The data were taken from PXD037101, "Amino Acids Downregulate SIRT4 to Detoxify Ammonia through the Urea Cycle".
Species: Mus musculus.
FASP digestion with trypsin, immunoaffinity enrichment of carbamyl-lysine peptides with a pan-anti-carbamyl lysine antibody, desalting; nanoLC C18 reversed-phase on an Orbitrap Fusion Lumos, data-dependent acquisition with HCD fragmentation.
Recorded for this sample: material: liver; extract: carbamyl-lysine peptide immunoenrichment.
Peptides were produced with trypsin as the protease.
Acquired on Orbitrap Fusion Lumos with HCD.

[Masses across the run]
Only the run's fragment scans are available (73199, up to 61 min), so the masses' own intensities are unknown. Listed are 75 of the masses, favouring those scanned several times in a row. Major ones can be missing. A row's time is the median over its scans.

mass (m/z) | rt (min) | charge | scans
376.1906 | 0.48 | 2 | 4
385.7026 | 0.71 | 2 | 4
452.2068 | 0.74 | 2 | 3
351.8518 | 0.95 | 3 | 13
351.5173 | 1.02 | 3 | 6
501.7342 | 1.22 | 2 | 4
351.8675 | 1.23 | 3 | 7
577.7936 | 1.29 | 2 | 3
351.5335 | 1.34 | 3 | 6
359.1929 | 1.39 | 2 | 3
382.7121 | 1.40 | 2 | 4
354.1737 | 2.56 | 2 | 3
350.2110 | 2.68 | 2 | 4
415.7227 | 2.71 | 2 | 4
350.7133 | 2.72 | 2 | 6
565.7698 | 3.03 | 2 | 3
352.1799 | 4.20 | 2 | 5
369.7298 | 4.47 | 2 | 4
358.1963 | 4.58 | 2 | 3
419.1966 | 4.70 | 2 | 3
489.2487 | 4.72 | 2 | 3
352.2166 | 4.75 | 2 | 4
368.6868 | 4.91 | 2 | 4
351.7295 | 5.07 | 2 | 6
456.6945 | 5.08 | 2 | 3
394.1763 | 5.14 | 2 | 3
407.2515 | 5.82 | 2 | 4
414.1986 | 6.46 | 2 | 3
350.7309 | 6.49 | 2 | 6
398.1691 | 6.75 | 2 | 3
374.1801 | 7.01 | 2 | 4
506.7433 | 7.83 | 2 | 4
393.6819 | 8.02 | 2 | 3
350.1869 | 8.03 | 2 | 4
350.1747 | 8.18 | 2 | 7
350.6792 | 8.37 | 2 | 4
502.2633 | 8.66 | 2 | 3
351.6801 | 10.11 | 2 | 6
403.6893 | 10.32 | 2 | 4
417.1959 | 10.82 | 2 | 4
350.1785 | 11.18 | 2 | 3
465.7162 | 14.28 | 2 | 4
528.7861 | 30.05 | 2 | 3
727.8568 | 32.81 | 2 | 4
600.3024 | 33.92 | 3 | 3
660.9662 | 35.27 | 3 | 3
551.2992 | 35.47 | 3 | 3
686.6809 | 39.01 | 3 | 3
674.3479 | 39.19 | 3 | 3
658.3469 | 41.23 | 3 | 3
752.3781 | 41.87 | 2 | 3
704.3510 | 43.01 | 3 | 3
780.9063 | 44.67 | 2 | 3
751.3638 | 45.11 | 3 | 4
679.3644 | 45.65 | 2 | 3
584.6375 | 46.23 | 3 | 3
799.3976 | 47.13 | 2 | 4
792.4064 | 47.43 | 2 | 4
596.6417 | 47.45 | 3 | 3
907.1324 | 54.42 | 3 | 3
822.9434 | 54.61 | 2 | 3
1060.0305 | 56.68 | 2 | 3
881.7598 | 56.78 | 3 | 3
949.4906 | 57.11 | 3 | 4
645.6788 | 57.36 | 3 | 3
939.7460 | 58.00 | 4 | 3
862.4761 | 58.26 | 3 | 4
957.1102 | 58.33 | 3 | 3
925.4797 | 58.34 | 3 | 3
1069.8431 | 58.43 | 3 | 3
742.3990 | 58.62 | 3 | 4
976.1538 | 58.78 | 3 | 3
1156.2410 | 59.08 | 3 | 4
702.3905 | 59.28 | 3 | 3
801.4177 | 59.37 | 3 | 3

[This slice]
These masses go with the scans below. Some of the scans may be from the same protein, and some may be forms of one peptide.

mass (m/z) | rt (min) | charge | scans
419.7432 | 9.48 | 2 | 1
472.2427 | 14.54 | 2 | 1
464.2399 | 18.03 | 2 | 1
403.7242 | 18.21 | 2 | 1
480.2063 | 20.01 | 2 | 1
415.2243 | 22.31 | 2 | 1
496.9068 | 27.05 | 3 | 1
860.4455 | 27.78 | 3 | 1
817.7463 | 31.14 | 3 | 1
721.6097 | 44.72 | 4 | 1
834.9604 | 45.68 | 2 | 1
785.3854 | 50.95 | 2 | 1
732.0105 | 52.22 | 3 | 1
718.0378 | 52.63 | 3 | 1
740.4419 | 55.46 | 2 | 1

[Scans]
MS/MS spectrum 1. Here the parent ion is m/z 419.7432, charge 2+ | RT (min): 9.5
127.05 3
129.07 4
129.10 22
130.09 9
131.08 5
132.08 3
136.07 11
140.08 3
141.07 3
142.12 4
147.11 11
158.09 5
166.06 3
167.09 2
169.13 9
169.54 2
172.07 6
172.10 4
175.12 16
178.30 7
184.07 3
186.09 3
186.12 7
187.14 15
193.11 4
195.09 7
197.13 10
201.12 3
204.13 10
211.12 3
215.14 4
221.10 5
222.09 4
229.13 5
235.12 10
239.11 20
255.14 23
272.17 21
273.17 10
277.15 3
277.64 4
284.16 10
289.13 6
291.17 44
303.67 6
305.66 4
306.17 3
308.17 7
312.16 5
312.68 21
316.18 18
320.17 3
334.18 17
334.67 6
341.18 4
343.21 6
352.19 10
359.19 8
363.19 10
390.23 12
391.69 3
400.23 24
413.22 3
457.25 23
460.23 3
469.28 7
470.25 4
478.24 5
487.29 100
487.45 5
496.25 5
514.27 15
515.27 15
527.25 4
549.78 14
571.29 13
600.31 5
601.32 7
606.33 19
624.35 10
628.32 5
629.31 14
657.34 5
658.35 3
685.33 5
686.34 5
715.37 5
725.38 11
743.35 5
Ions assigned:
mz,ion
147.11,y1
204.13,y2
291.17,y3
390.23,y4
487.29,y5
624.35,y6
312.68,y6++
215.14,b2
352.19,b3
129.10,y1-H2O
130.09,y1-NH3
186.12,y2-H2O
469.28,y5-H2O
606.33,y6-H2O
303.67,y6-H2O++
197.13,b2-H2O
334.18,b3-H2O
187.14,a2
284.16,int(PVS)
341.18,int(PVSG)
Possible sequences:
* ITHPVSGK	almost certain

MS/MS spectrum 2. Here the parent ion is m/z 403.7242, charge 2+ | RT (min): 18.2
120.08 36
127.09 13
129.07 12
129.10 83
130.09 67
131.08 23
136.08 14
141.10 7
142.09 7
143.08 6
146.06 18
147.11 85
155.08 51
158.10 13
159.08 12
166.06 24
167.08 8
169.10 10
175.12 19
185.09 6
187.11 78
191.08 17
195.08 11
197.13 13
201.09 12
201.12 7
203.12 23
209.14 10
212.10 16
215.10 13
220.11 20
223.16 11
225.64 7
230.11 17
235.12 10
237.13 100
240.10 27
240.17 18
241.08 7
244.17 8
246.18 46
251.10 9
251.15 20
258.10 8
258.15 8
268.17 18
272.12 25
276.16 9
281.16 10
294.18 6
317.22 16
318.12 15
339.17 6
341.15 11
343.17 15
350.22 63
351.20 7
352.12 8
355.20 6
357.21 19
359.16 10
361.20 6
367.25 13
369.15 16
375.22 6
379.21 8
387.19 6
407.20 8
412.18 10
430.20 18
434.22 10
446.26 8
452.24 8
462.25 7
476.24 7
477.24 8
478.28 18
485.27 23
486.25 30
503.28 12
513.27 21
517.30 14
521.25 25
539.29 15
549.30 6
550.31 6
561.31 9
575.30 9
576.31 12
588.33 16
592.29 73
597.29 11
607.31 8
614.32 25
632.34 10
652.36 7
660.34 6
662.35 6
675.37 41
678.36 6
Ions assigned:
mz,ion
147.11,y1
294.18,y2
539.29,y5
652.36,y6
155.08,b2
268.17,b3
513.27,b6
660.34,b7
129.10,y1-H2O
130.09,y1-NH3
127.09,a2
240.17,a3
485.27,a6
632.34,a7
120.08,immonium F
Possible sequences:
* GPLGTSFK	more likely than not

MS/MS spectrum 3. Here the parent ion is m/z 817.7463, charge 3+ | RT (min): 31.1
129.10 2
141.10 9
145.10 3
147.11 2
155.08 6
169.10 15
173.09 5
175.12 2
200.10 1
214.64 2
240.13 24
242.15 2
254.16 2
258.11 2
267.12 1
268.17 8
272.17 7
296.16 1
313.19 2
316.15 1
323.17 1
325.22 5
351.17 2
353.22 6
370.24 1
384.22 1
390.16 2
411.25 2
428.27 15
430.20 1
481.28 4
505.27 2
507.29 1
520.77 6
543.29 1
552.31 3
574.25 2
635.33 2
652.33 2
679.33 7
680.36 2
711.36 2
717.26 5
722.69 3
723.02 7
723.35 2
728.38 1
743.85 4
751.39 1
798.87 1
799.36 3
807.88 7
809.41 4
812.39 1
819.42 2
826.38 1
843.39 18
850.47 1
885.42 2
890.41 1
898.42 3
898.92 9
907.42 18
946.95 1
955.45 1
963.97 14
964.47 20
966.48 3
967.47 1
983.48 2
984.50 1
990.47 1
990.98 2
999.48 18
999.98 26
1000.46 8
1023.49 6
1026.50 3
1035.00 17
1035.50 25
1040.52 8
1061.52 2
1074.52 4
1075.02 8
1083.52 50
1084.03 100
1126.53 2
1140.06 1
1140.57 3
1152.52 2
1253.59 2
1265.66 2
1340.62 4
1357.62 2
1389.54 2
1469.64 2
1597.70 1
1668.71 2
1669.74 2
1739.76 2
Ions assigned:
mz,ion
175.12,y1
272.17,y2
428.27,y3
214.64,y3++
543.29,y4
728.38,y6
1040.52,y10
520.77,y10++
1357.62,y13
679.33,y13++
743.85,y14++
807.88,y15++
843.39,y16++
907.42,y17++
963.97,y18++
999.48,y19++
1035.00,y20++
1083.52,y21++
722.69,y21+++
1140.06,y22++
173.09,b2
254.16,y2-H2O
411.25,y3-NH3
711.36,y6-NH3
812.39,y7-NH3
966.48,y9-NH3
1023.49,y10-NH3
1152.52,y11-NH3
1253.59,y12-NH3
1340.62,y13-NH3
1469.64,y14-NH3
1597.70,y15-NH3
798.87,y15-H2O++
799.36,y15-NH3++
898.42,y17-H2O++
898.92,y17-NH3++
955.45,y18-NH3++
990.47,y19-H2O++
990.98,y19-NH3++
1026.50,y20-NH3++
1074.52,y21-H2O++
1075.02,y21-NH3++
155.08,b2-H2O
268.17,b3-H2O
507.29,b6-H2O
145.10,a2
141.10,int(PA-CO)
169.10,int(PA)
200.10,int(QA)
240.13,int(PAA)
242.15,int(LQ)
258.11,int(QE)
313.19,int(ALQ)
353.22,int(IPAA)
384.22,int(AALQ)
481.28,int(PAALQ)
552.31,int(PAALQA)
723.02,y21+++ M+1
964.47,y18++ M+1
999.98,y19++ M+1
1035.50,y20++ M+1
1084.03,y21++ M+1
1140.57,y22++ M+1
Possible sequences:
* ATIPAALQAQESTEGPGTGQDRPR	almost certain

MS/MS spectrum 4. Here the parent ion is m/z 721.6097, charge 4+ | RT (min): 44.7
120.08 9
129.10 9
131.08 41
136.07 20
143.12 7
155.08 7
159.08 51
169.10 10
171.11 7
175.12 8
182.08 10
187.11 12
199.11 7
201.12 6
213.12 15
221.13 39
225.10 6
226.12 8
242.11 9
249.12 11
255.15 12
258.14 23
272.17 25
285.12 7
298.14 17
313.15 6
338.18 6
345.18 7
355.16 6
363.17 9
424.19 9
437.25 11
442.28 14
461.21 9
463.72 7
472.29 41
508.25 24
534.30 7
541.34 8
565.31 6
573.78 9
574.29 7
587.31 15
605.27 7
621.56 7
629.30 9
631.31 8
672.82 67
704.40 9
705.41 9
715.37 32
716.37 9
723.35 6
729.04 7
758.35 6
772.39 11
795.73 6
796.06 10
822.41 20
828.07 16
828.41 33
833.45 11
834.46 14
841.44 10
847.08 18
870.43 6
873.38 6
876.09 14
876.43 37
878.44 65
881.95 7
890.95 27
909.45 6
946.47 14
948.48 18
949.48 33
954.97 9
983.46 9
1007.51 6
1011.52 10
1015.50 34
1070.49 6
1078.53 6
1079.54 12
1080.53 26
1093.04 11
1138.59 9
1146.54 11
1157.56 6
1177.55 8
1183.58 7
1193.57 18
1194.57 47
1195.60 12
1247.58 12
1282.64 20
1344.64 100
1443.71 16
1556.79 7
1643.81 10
Ions assigned: no assignments
Possible sequences: unknown

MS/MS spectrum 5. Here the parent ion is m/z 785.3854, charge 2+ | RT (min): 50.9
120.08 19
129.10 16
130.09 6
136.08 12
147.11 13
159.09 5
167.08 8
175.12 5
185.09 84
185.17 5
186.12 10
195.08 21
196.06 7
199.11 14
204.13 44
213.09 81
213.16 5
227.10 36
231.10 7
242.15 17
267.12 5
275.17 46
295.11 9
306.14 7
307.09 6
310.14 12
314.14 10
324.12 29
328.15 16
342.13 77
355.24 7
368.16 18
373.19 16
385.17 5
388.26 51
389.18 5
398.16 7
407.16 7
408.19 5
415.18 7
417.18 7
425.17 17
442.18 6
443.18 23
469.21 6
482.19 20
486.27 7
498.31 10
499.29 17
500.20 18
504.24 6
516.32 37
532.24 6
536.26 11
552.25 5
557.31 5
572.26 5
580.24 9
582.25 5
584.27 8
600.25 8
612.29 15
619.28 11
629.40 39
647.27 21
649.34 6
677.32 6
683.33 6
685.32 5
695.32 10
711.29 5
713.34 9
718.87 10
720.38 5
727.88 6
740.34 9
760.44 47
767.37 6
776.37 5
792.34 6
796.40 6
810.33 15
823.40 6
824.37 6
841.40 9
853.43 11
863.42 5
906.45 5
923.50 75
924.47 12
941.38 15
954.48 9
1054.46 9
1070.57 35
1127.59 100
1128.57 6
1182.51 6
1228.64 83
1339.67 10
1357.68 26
Ions assigned:
mz,ion
147.11,y1
204.13,y2
275.17,y3
388.26,y4
516.32,y5
629.40,y6
760.44,y7
923.50,y8
1070.57,y9
1127.59,y10
1228.64,y11
1357.68,y12
727.88,y13++
213.09,b2
342.13,b3
443.18,b4
500.20,b5
647.27,b6
810.33,b7
941.38,b8
1054.46,b9
1182.51,b10
129.10,y1-H2O
130.09,y1-NH3
186.12,y2-H2O
499.29,y5-NH3
1339.67,y12-H2O
718.87,y13-H2O++
195.08,b2-H2O
324.12,b3-H2O
425.17,b4-H2O
482.19,b5-H2O
792.34,b7-H2O
185.09,a2
314.14,a3
415.18,a4
619.28,a6
776.37,precursor-H2O++
199.11,int(PE-CO)
227.10,int(PE)
231.10,int(ET)
242.15,int(LQ)
267.12,int(YM-CO)
295.11,int(YM)
310.14,int(PET-H2O)
328.15,int(PET)
355.24,int(LQL)
368.16,int(GFY)
373.19,int(MLQ)
385.17,int(PETG)
442.18,int(FYM)
469.21,int(TGFY)
532.24,int(PETGF)
120.08,immonium F
136.08,immonium Y
Possible sequences:
* DPETGFYMLQLAGK	almost certain

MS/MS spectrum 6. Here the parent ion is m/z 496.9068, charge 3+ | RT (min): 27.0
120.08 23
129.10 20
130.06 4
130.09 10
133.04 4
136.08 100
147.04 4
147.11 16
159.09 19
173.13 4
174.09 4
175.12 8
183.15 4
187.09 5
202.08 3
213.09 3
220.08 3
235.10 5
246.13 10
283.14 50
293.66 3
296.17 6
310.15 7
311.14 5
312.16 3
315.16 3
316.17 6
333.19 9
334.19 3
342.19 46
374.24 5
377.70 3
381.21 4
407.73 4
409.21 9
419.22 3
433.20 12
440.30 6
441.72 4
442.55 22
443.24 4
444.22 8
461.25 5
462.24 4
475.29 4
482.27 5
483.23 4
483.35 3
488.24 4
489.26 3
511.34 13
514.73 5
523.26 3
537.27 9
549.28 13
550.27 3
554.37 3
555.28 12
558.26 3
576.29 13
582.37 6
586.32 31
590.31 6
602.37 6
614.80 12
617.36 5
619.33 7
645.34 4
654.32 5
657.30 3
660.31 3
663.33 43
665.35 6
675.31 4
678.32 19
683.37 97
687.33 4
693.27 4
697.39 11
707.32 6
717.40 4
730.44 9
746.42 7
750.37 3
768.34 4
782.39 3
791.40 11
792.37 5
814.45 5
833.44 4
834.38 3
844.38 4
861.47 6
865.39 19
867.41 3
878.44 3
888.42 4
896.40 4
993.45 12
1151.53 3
Ions assigned:
mz,ion
147.11,y1
333.19,y2
461.25,y3
576.29,y4
707.32,y5
844.38,y6
558.26,y8++
614.80,y9++
663.33,y10++
442.55,y10+++
645.34,b5
782.39,b6
514.73,b8++
129.10,y1-H2O
130.09,y1-NH3
444.22,y3-NH3
654.32,y10-H2O++
896.40,b7-NH3
482.27,int(PIRD)
619.33,int(PIRDH)
750.37,int(PIRDHM)
136.08,immonium Y
159.09,immonium W
Possible sequences:
* YPIRDHMDQWK	almost certain
Another precursor seems to contribute: YFPPDVQK, charge 2, m/z 497.26; its peaks: b2 311.14, y3 374.24, y4 489.26, y5 586.32, y6 683.37

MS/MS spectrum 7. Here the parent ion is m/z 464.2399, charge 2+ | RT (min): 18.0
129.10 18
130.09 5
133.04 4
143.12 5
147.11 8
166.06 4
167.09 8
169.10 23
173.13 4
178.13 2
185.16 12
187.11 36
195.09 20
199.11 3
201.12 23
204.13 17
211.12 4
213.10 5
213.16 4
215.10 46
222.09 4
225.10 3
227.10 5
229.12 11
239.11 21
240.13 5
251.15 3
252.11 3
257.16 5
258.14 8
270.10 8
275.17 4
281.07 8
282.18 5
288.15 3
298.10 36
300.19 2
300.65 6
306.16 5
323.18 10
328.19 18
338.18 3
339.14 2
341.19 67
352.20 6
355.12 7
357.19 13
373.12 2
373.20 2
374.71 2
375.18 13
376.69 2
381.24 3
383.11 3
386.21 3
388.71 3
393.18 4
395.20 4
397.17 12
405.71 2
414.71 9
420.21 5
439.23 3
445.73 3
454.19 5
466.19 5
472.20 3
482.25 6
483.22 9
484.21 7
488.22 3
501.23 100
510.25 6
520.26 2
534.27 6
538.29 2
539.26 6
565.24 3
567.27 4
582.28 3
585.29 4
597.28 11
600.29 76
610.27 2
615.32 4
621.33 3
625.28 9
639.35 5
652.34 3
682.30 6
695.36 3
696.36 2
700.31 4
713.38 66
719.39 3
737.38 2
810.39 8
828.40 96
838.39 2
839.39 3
Ions assigned:
mz,ion
147.11,y1
204.13,y2
341.19,y3
501.23,y4
600.29,y5
300.65,y5++
713.38,y6
357.19,y6++
828.40,y7
414.71,y7++
215.10,b2
328.19,b3
129.10,y1-H2O
130.09,y1-NH3
323.18,y3-H2O
810.39,y7-H2O
187.11,a2
300.19,a3
167.09,int(HG-CO)
185.16,int(LV-CO)
195.09,int(HG)
201.12,int(DL-CO)
213.16,int(LV)
229.12,int(DL)
270.10,int(C[Carbamidomethyl]H-CO)
298.10,int(C[Carbamidomethyl]H)
133.04,immonium C(cam)
Possible sequences:
* VDLVC[Carbamidomethyl]HGK	almost certain

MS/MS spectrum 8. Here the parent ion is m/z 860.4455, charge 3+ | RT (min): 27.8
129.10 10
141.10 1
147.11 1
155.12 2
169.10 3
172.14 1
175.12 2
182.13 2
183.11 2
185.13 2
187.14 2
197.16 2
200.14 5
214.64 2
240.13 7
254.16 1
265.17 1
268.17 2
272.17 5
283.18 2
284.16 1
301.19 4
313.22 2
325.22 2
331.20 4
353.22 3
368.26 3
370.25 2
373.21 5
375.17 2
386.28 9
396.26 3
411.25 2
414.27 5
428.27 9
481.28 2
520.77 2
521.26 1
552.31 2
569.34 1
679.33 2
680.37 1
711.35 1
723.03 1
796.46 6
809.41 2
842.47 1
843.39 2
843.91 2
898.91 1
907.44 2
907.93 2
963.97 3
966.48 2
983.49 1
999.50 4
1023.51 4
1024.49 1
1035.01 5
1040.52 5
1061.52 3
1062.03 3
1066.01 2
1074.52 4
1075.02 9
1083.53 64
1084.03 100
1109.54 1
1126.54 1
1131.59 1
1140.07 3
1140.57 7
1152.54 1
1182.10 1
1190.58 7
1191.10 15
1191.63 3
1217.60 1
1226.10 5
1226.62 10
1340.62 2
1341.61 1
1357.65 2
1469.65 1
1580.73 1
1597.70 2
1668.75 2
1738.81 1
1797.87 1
Compared with scan 3, this peptide measures about 128.10 Da heavier. Shared peaks include that scan's y13++, y16++, y17++, y18++, y19++, y20++, y21++ and y22++. Shifted by that mass: scan 3's b2 to 301.19 (b3 here).
Ions assigned:
mz,ion
175.12,y1
272.17,y2
428.27,y3
214.64,y3++
983.49,y9
1040.52,y10
520.77,y10++
1357.65,y13
679.33,y13++
843.39,y16++
907.44,y17++
963.97,y18++
999.50,y19++
1035.01,y20++
1083.53,y21++
1140.07,y22++
1190.58,y23++
1226.10,y24++
200.14,b2
301.19,b3
414.27,b4
254.16,y2-H2O
411.25,y3-NH3
711.35,y6-NH3
966.48,y9-NH3
1023.51,y10-NH3
1152.54,y11-NH3
1340.62,y13-NH3
1469.65,y14-NH3
1597.70,y15-NH3
1668.75,y16-NH3
898.91,y17-NH3++
1074.52,y21-H2O++
1075.02,y21-NH3++
1182.10,y23-NH3++
1217.60,y24-NH3++
182.13,b2-H2O
183.11,b2-NH3
283.18,b3-H2O
284.16,b3-NH3
396.26,b4-H2O
172.14,a2
386.28,a4
141.10,int(PA-CO)
169.10,int(PA)
185.13,int(AL)
240.13,int(PAA)
353.22,int(IPAA)
481.28,int(PAALQ)
552.31,int(PAALQA)
1084.03,y21++ M+1
1140.57,y22++ M+1
Possible sequences:
* KATIPAALQAQESTEGPGTGQDRPR	almost certain

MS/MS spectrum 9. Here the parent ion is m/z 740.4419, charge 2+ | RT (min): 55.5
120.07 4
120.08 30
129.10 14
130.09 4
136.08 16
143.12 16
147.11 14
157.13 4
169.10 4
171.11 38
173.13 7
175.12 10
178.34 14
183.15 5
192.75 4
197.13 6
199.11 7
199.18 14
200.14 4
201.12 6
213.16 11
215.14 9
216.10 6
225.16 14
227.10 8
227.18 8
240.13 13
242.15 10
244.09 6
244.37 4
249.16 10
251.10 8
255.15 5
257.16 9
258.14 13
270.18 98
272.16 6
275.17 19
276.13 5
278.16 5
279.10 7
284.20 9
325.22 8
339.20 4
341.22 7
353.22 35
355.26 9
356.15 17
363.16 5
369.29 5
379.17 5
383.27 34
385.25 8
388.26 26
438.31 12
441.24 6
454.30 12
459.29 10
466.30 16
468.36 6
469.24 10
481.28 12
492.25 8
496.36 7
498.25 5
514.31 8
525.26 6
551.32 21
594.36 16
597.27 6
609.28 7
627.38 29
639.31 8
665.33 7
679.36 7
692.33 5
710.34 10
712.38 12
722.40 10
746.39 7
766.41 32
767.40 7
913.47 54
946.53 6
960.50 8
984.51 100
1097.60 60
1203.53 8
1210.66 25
Ions assigned: no assignments
Possible sequences: unassigned
Part of the spectrum fits: GLVLIAFSQYLQK, charge 2, m/z 740.43; its peaks: y1 147.11, b2 171.11, b3 270.18, y2 275.17, b4 383.27, y3 388.26, y4 551.32, y6 766.41, y8 984.51, y9 1097.60

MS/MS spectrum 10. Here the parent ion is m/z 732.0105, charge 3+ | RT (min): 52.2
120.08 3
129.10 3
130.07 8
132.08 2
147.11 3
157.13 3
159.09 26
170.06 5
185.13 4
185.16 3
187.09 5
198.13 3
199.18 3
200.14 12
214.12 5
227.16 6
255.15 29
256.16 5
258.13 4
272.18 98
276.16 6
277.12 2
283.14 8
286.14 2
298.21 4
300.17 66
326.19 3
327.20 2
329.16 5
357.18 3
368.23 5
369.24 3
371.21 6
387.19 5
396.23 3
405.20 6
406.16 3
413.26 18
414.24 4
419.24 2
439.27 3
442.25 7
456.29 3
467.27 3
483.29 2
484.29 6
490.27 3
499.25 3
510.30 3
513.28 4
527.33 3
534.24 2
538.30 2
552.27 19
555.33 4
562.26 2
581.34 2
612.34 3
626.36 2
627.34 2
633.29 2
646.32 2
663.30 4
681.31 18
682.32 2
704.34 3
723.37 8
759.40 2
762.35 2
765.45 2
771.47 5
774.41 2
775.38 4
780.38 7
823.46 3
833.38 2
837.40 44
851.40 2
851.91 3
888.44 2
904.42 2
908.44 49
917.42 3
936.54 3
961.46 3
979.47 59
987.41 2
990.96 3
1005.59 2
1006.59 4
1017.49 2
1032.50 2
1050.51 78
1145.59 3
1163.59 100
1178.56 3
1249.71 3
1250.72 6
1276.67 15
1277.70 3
Ions assigned: no assignments
Possible sequences: no reliable match
Part of the spectrum fits: WLLAAAGVEFEEK, charge 2, m/z 731.88; its peaks: y1 147.11, y2 276.16, b2 300.17, y3 405.20, b3 413.26, b4 484.29, y4 552.27, b5 555.33, b6 626.36, y5 681.31, y6 780.38, y7 837.40, y8 908.44, y9 979.47, y10 1050.51, y11 1163.59, y12 1276.67

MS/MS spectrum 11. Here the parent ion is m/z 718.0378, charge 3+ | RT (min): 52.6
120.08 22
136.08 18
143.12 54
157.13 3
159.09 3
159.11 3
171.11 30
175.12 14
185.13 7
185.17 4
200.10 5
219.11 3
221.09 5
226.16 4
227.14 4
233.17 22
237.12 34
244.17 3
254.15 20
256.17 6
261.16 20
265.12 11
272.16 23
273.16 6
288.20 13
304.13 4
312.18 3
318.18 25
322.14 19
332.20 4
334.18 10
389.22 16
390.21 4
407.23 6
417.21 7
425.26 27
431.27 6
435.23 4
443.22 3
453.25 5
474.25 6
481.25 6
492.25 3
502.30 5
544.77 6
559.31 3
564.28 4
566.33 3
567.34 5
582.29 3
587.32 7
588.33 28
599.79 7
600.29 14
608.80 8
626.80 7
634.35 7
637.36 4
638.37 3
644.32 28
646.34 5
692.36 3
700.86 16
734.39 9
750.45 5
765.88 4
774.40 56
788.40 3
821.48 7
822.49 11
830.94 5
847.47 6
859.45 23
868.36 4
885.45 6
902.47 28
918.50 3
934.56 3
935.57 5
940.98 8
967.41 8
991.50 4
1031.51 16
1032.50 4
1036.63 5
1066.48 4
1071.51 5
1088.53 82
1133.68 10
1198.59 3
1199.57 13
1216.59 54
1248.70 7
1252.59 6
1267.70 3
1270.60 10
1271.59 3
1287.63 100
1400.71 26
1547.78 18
Ions assigned:
mz,ion
175.12,y1
288.20,y2
425.26,y3
588.33,y4
774.40,y5
902.47,y6
1031.51,y7
1088.53,y8
544.77,y8++
1216.59,y9
608.80,y9++
1287.63,y10
644.32,y10++
1400.71,y11
700.86,y11++
1547.78,y12
830.94,y13++
859.45,y14++
940.98,y15++
991.50,y16++
171.11,b2
272.16,b3
435.23,b4
492.25,b5
885.45,y6-NH3
443.22,y6-NH3++
1071.51,y8-NH3
1198.59,y9-H2O
1199.57,y9-NH3
599.79,y9-H2O++
600.29,y9-NH3++
1270.60,y10-NH3
692.36,y11-NH3++
765.88,y12-NH3++
254.15,b3-H2O
417.21,b4-H2O
587.32,b6-H2O
734.39,b7-H2O
847.47,b8-H2O
918.50,b9-H2O
143.12,a2
244.17,a3
407.23,a4
157.13,int(IA-CO)
185.13,int(IA)
200.10,int(AQ)
221.09,int(YG)
233.17,int(IF-CO)
237.12,int(TY-CO)
261.16,int(IF)
265.12,int(TY)
304.13,int(TYG-H2O)
318.18,int(GIF)
322.14,int(TYG)
332.20,int(FIA)
334.18,int(YGI)
431.27,int(GIFI)
481.25,int(YGIF)
120.08,immonium F
136.08,immonium Y
159.09,immonium W
Possible sequences:
* GLTYGIFIAQGEQWYHLR	almost certain

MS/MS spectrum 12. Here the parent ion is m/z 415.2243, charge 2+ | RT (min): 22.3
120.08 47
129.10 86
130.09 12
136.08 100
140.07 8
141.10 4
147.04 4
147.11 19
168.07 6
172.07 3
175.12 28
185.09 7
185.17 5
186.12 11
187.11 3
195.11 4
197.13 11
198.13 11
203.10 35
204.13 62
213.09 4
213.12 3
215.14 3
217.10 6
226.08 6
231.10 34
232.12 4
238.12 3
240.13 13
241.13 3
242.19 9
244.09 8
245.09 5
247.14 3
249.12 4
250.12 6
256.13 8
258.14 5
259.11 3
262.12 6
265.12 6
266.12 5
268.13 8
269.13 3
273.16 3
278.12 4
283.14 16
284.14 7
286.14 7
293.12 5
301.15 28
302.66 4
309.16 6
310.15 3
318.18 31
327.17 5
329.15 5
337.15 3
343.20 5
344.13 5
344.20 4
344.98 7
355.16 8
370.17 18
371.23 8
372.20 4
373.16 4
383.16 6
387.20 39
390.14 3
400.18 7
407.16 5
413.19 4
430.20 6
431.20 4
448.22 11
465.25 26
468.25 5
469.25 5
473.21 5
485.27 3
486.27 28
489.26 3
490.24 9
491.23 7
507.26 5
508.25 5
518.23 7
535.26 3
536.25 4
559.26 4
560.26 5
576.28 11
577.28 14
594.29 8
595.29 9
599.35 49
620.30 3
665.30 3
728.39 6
Ions assigned:
mz,ion
175.12,y1
387.20,y3
486.27,y4
599.35,y5
728.39,y6
231.10,b2
370.17,y3-NH3
469.25,y4-NH3
213.09,b2-H2O
203.10,a2
Possible sequences:
* TEIVPDR	almost certain
Another precursor seems to contribute: IKENYEFNGK, charge 3, m/z 414.54; its peaks: y1 147.11, y2 204.13, b2 242.19, y3 318.18, b3 371.23, y4 465.25, y5 594.29

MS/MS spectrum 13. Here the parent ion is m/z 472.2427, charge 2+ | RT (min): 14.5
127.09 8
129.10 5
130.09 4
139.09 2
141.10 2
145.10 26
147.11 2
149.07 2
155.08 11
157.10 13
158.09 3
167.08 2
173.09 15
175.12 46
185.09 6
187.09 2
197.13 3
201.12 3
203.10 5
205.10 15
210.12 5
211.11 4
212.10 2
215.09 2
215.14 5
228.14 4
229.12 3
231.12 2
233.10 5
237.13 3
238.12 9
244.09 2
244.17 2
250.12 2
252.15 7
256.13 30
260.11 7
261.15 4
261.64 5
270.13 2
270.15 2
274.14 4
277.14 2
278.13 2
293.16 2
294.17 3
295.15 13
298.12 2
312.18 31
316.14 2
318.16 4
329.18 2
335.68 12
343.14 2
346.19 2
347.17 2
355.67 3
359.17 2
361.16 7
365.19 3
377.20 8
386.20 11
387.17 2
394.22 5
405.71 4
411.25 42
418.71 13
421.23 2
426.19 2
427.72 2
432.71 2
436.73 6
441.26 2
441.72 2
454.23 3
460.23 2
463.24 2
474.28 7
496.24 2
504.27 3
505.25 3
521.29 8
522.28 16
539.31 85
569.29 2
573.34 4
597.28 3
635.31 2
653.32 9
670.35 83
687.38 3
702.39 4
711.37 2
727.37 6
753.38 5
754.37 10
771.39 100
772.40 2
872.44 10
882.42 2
Ions assigned:
mz,ion
175.12,y1
312.18,y2
411.25,y3
539.31,y4
670.35,y5
335.68,y5++
771.39,y6
386.20,y6++
872.44,y7
436.73,y7++
173.09,b2
274.14,b3
158.09,y1-NH3
294.17,y2-H2O
295.15,y2-NH3
394.22,y3-NH3
521.29,y4-H2O
522.28,y4-NH3
261.64,y4-NH3++
653.32,y5-NH3
753.38,y6-H2O
754.37,y6-NH3
377.20,y6-H2O++
427.72,y7-H2O++
155.08,b2-H2O
256.13,b3-H2O
387.17,b4-H2O
145.10,a2
463.24,precursor-H2O++
185.09,int(TT-H2O)
203.10,int(TT)
205.10,int(TM-CO)
215.09,int(TM-H2O)
228.14,int(QV)
233.10,int(TM)
237.13,int(VH)
260.11,int(MQ)
343.14,int(TMQ-H2O)
361.16,int(TMQ)
365.19,int(QVH)
Possible sequences:
* ATTMQVHR	almost certain

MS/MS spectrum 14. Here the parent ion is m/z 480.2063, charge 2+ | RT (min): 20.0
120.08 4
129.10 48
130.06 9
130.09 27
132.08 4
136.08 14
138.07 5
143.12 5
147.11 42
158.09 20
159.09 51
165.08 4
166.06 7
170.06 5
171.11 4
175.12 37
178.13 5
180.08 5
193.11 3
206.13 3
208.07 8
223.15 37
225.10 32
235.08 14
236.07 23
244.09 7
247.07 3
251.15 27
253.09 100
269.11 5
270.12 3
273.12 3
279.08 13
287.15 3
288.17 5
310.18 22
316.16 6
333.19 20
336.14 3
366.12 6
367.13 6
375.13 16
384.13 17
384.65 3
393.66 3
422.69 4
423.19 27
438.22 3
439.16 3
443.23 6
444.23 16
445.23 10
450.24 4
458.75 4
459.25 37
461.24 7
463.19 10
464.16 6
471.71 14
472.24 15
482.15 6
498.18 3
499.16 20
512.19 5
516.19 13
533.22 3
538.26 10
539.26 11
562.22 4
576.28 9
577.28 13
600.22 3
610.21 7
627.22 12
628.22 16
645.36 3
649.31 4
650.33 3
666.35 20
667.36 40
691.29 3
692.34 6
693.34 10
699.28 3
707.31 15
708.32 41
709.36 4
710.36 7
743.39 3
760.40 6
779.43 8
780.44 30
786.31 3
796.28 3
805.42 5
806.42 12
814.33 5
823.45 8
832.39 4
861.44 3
Against scan 6, the neutral mass is about 529.30 Da lighter. Shared peaks include scan 6's y1, y2, y3, y4 and y5. Moved by the same mass: scan 6's b6 to 253.09 (b2 here).
Ions assigned:
mz,ion
147.11,y1
333.19,y2
461.24,y3
576.28,y4
707.31,y5
422.69,y6++
253.09,b2
384.13,b3
499.16,b4
627.22,b5
129.10,y1-H2O
130.09,y1-NH3
316.16,y2-NH3
444.23,y3-NH3
235.08,b2-H2O
366.12,b3-H2O
796.28,b6-NH3
225.10,a2
375.13,int(MDQ)
512.19,int(HMDQ)
159.09,immonium W
Possible sequences:
* DHMDQWK	almost certain

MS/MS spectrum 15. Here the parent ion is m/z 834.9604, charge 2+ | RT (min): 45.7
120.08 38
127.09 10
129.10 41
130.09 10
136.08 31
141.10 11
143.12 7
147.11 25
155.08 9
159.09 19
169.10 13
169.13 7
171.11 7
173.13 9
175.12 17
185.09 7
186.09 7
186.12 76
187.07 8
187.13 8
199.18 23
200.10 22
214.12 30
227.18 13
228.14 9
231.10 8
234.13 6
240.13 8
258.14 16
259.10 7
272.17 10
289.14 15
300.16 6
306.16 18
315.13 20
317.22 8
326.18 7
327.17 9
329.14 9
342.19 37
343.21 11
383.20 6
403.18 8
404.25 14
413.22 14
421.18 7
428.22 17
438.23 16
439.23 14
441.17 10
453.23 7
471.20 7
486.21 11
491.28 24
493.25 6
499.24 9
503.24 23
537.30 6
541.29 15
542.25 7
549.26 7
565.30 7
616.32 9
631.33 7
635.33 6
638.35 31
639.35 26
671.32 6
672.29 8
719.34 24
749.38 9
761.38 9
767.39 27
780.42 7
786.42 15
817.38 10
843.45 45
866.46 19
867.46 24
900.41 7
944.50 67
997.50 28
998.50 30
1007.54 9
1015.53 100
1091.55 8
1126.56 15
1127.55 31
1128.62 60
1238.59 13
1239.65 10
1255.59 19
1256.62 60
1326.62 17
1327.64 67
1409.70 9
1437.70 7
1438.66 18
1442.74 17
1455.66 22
Ions assigned:
mz,ion
175.12,y1
343.21,y3
503.24,y4
616.32,y5
786.42,y7
843.45,y8
944.50,y9
1015.53,y10
1128.62,y11
1442.74,y14
227.18,b2
541.29,b5
486.21,y4-NH3
998.50,y10-NH3
1239.65,y12-NH3
866.46,b9-NH3
199.18,a2
228.14,int(GGL)
300.16,int(LDA)
315.13,int(DAQ)
428.22,int(LDAQ)
Possible sequences:
* LLDAQLATGGLIC[Carbamidomethyl]PAR	almost certain
Another precursor seems to contribute: NVQAEEMVEFSSGLK, charge 2, m/z 834.40; its peaks: y1 147.11, b2 214.12, y3 317.22, y4 404.25, y5 491.28, b5 542.25, y6 638.35, y7 767.39, y9 997.50, y12 1326.62

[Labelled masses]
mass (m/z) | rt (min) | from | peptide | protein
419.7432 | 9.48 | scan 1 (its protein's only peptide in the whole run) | ITHPVSGK | Nudt9 (rests on one peptide)
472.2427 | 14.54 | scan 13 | ATTMQVHR | Eppk1
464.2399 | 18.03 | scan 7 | VDLVC[Carbamidomethyl]HGK | Pcyt2
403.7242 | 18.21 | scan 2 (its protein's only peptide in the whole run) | GPLGTSFK (uncertain) | Txnip, if the peptide is right (rests on one peptide)
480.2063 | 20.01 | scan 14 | DHMDQWK | Cyp27a1
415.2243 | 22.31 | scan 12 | TEIVPDR | Pcyt2
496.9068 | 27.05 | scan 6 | YPIRDHMDQWK | Cyp27a1
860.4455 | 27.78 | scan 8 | KATIPAALQAQESTEGPGTGQDRPR | Cyp27a1
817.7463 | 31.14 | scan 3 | ATIPAALQAQESTEGPGTGQDRPR | Cyp27a1
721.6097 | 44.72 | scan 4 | not assigned | -
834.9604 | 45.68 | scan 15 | LLDAQLATGGLIC[Carbamidomethyl]PAR | Eppk1
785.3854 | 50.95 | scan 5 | DPETGFYMLQLAGK | Eppk1
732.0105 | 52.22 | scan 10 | not assigned | -
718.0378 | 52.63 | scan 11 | GLTYGIFIAQGEQWYHLR | Cyp27a1
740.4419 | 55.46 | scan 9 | not assigned | -

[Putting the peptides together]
- Scans 3, 6, 8, 11 and 14: 5 peptides of Sterol 26-hydroxylase, mitochondrial (Cyp27a1, Q9DBG1). These scans cover residues 31-55, 126-136 and 143-160 of its 533 residues.
- Scans 5, 13 and 15: 3 peptides of Epiplakin (Eppk1, Q8R0W0). These scans cover residues 401-416, 2415-2428 and 2629-2636 of its 6548 residues.
- Scans 7 and 12: 2 peptides of Ethanolamine-phosphate cytidylyltransferase (Pcyt2, Q922E4). These scans cover residues 320-334 of its 404 residues.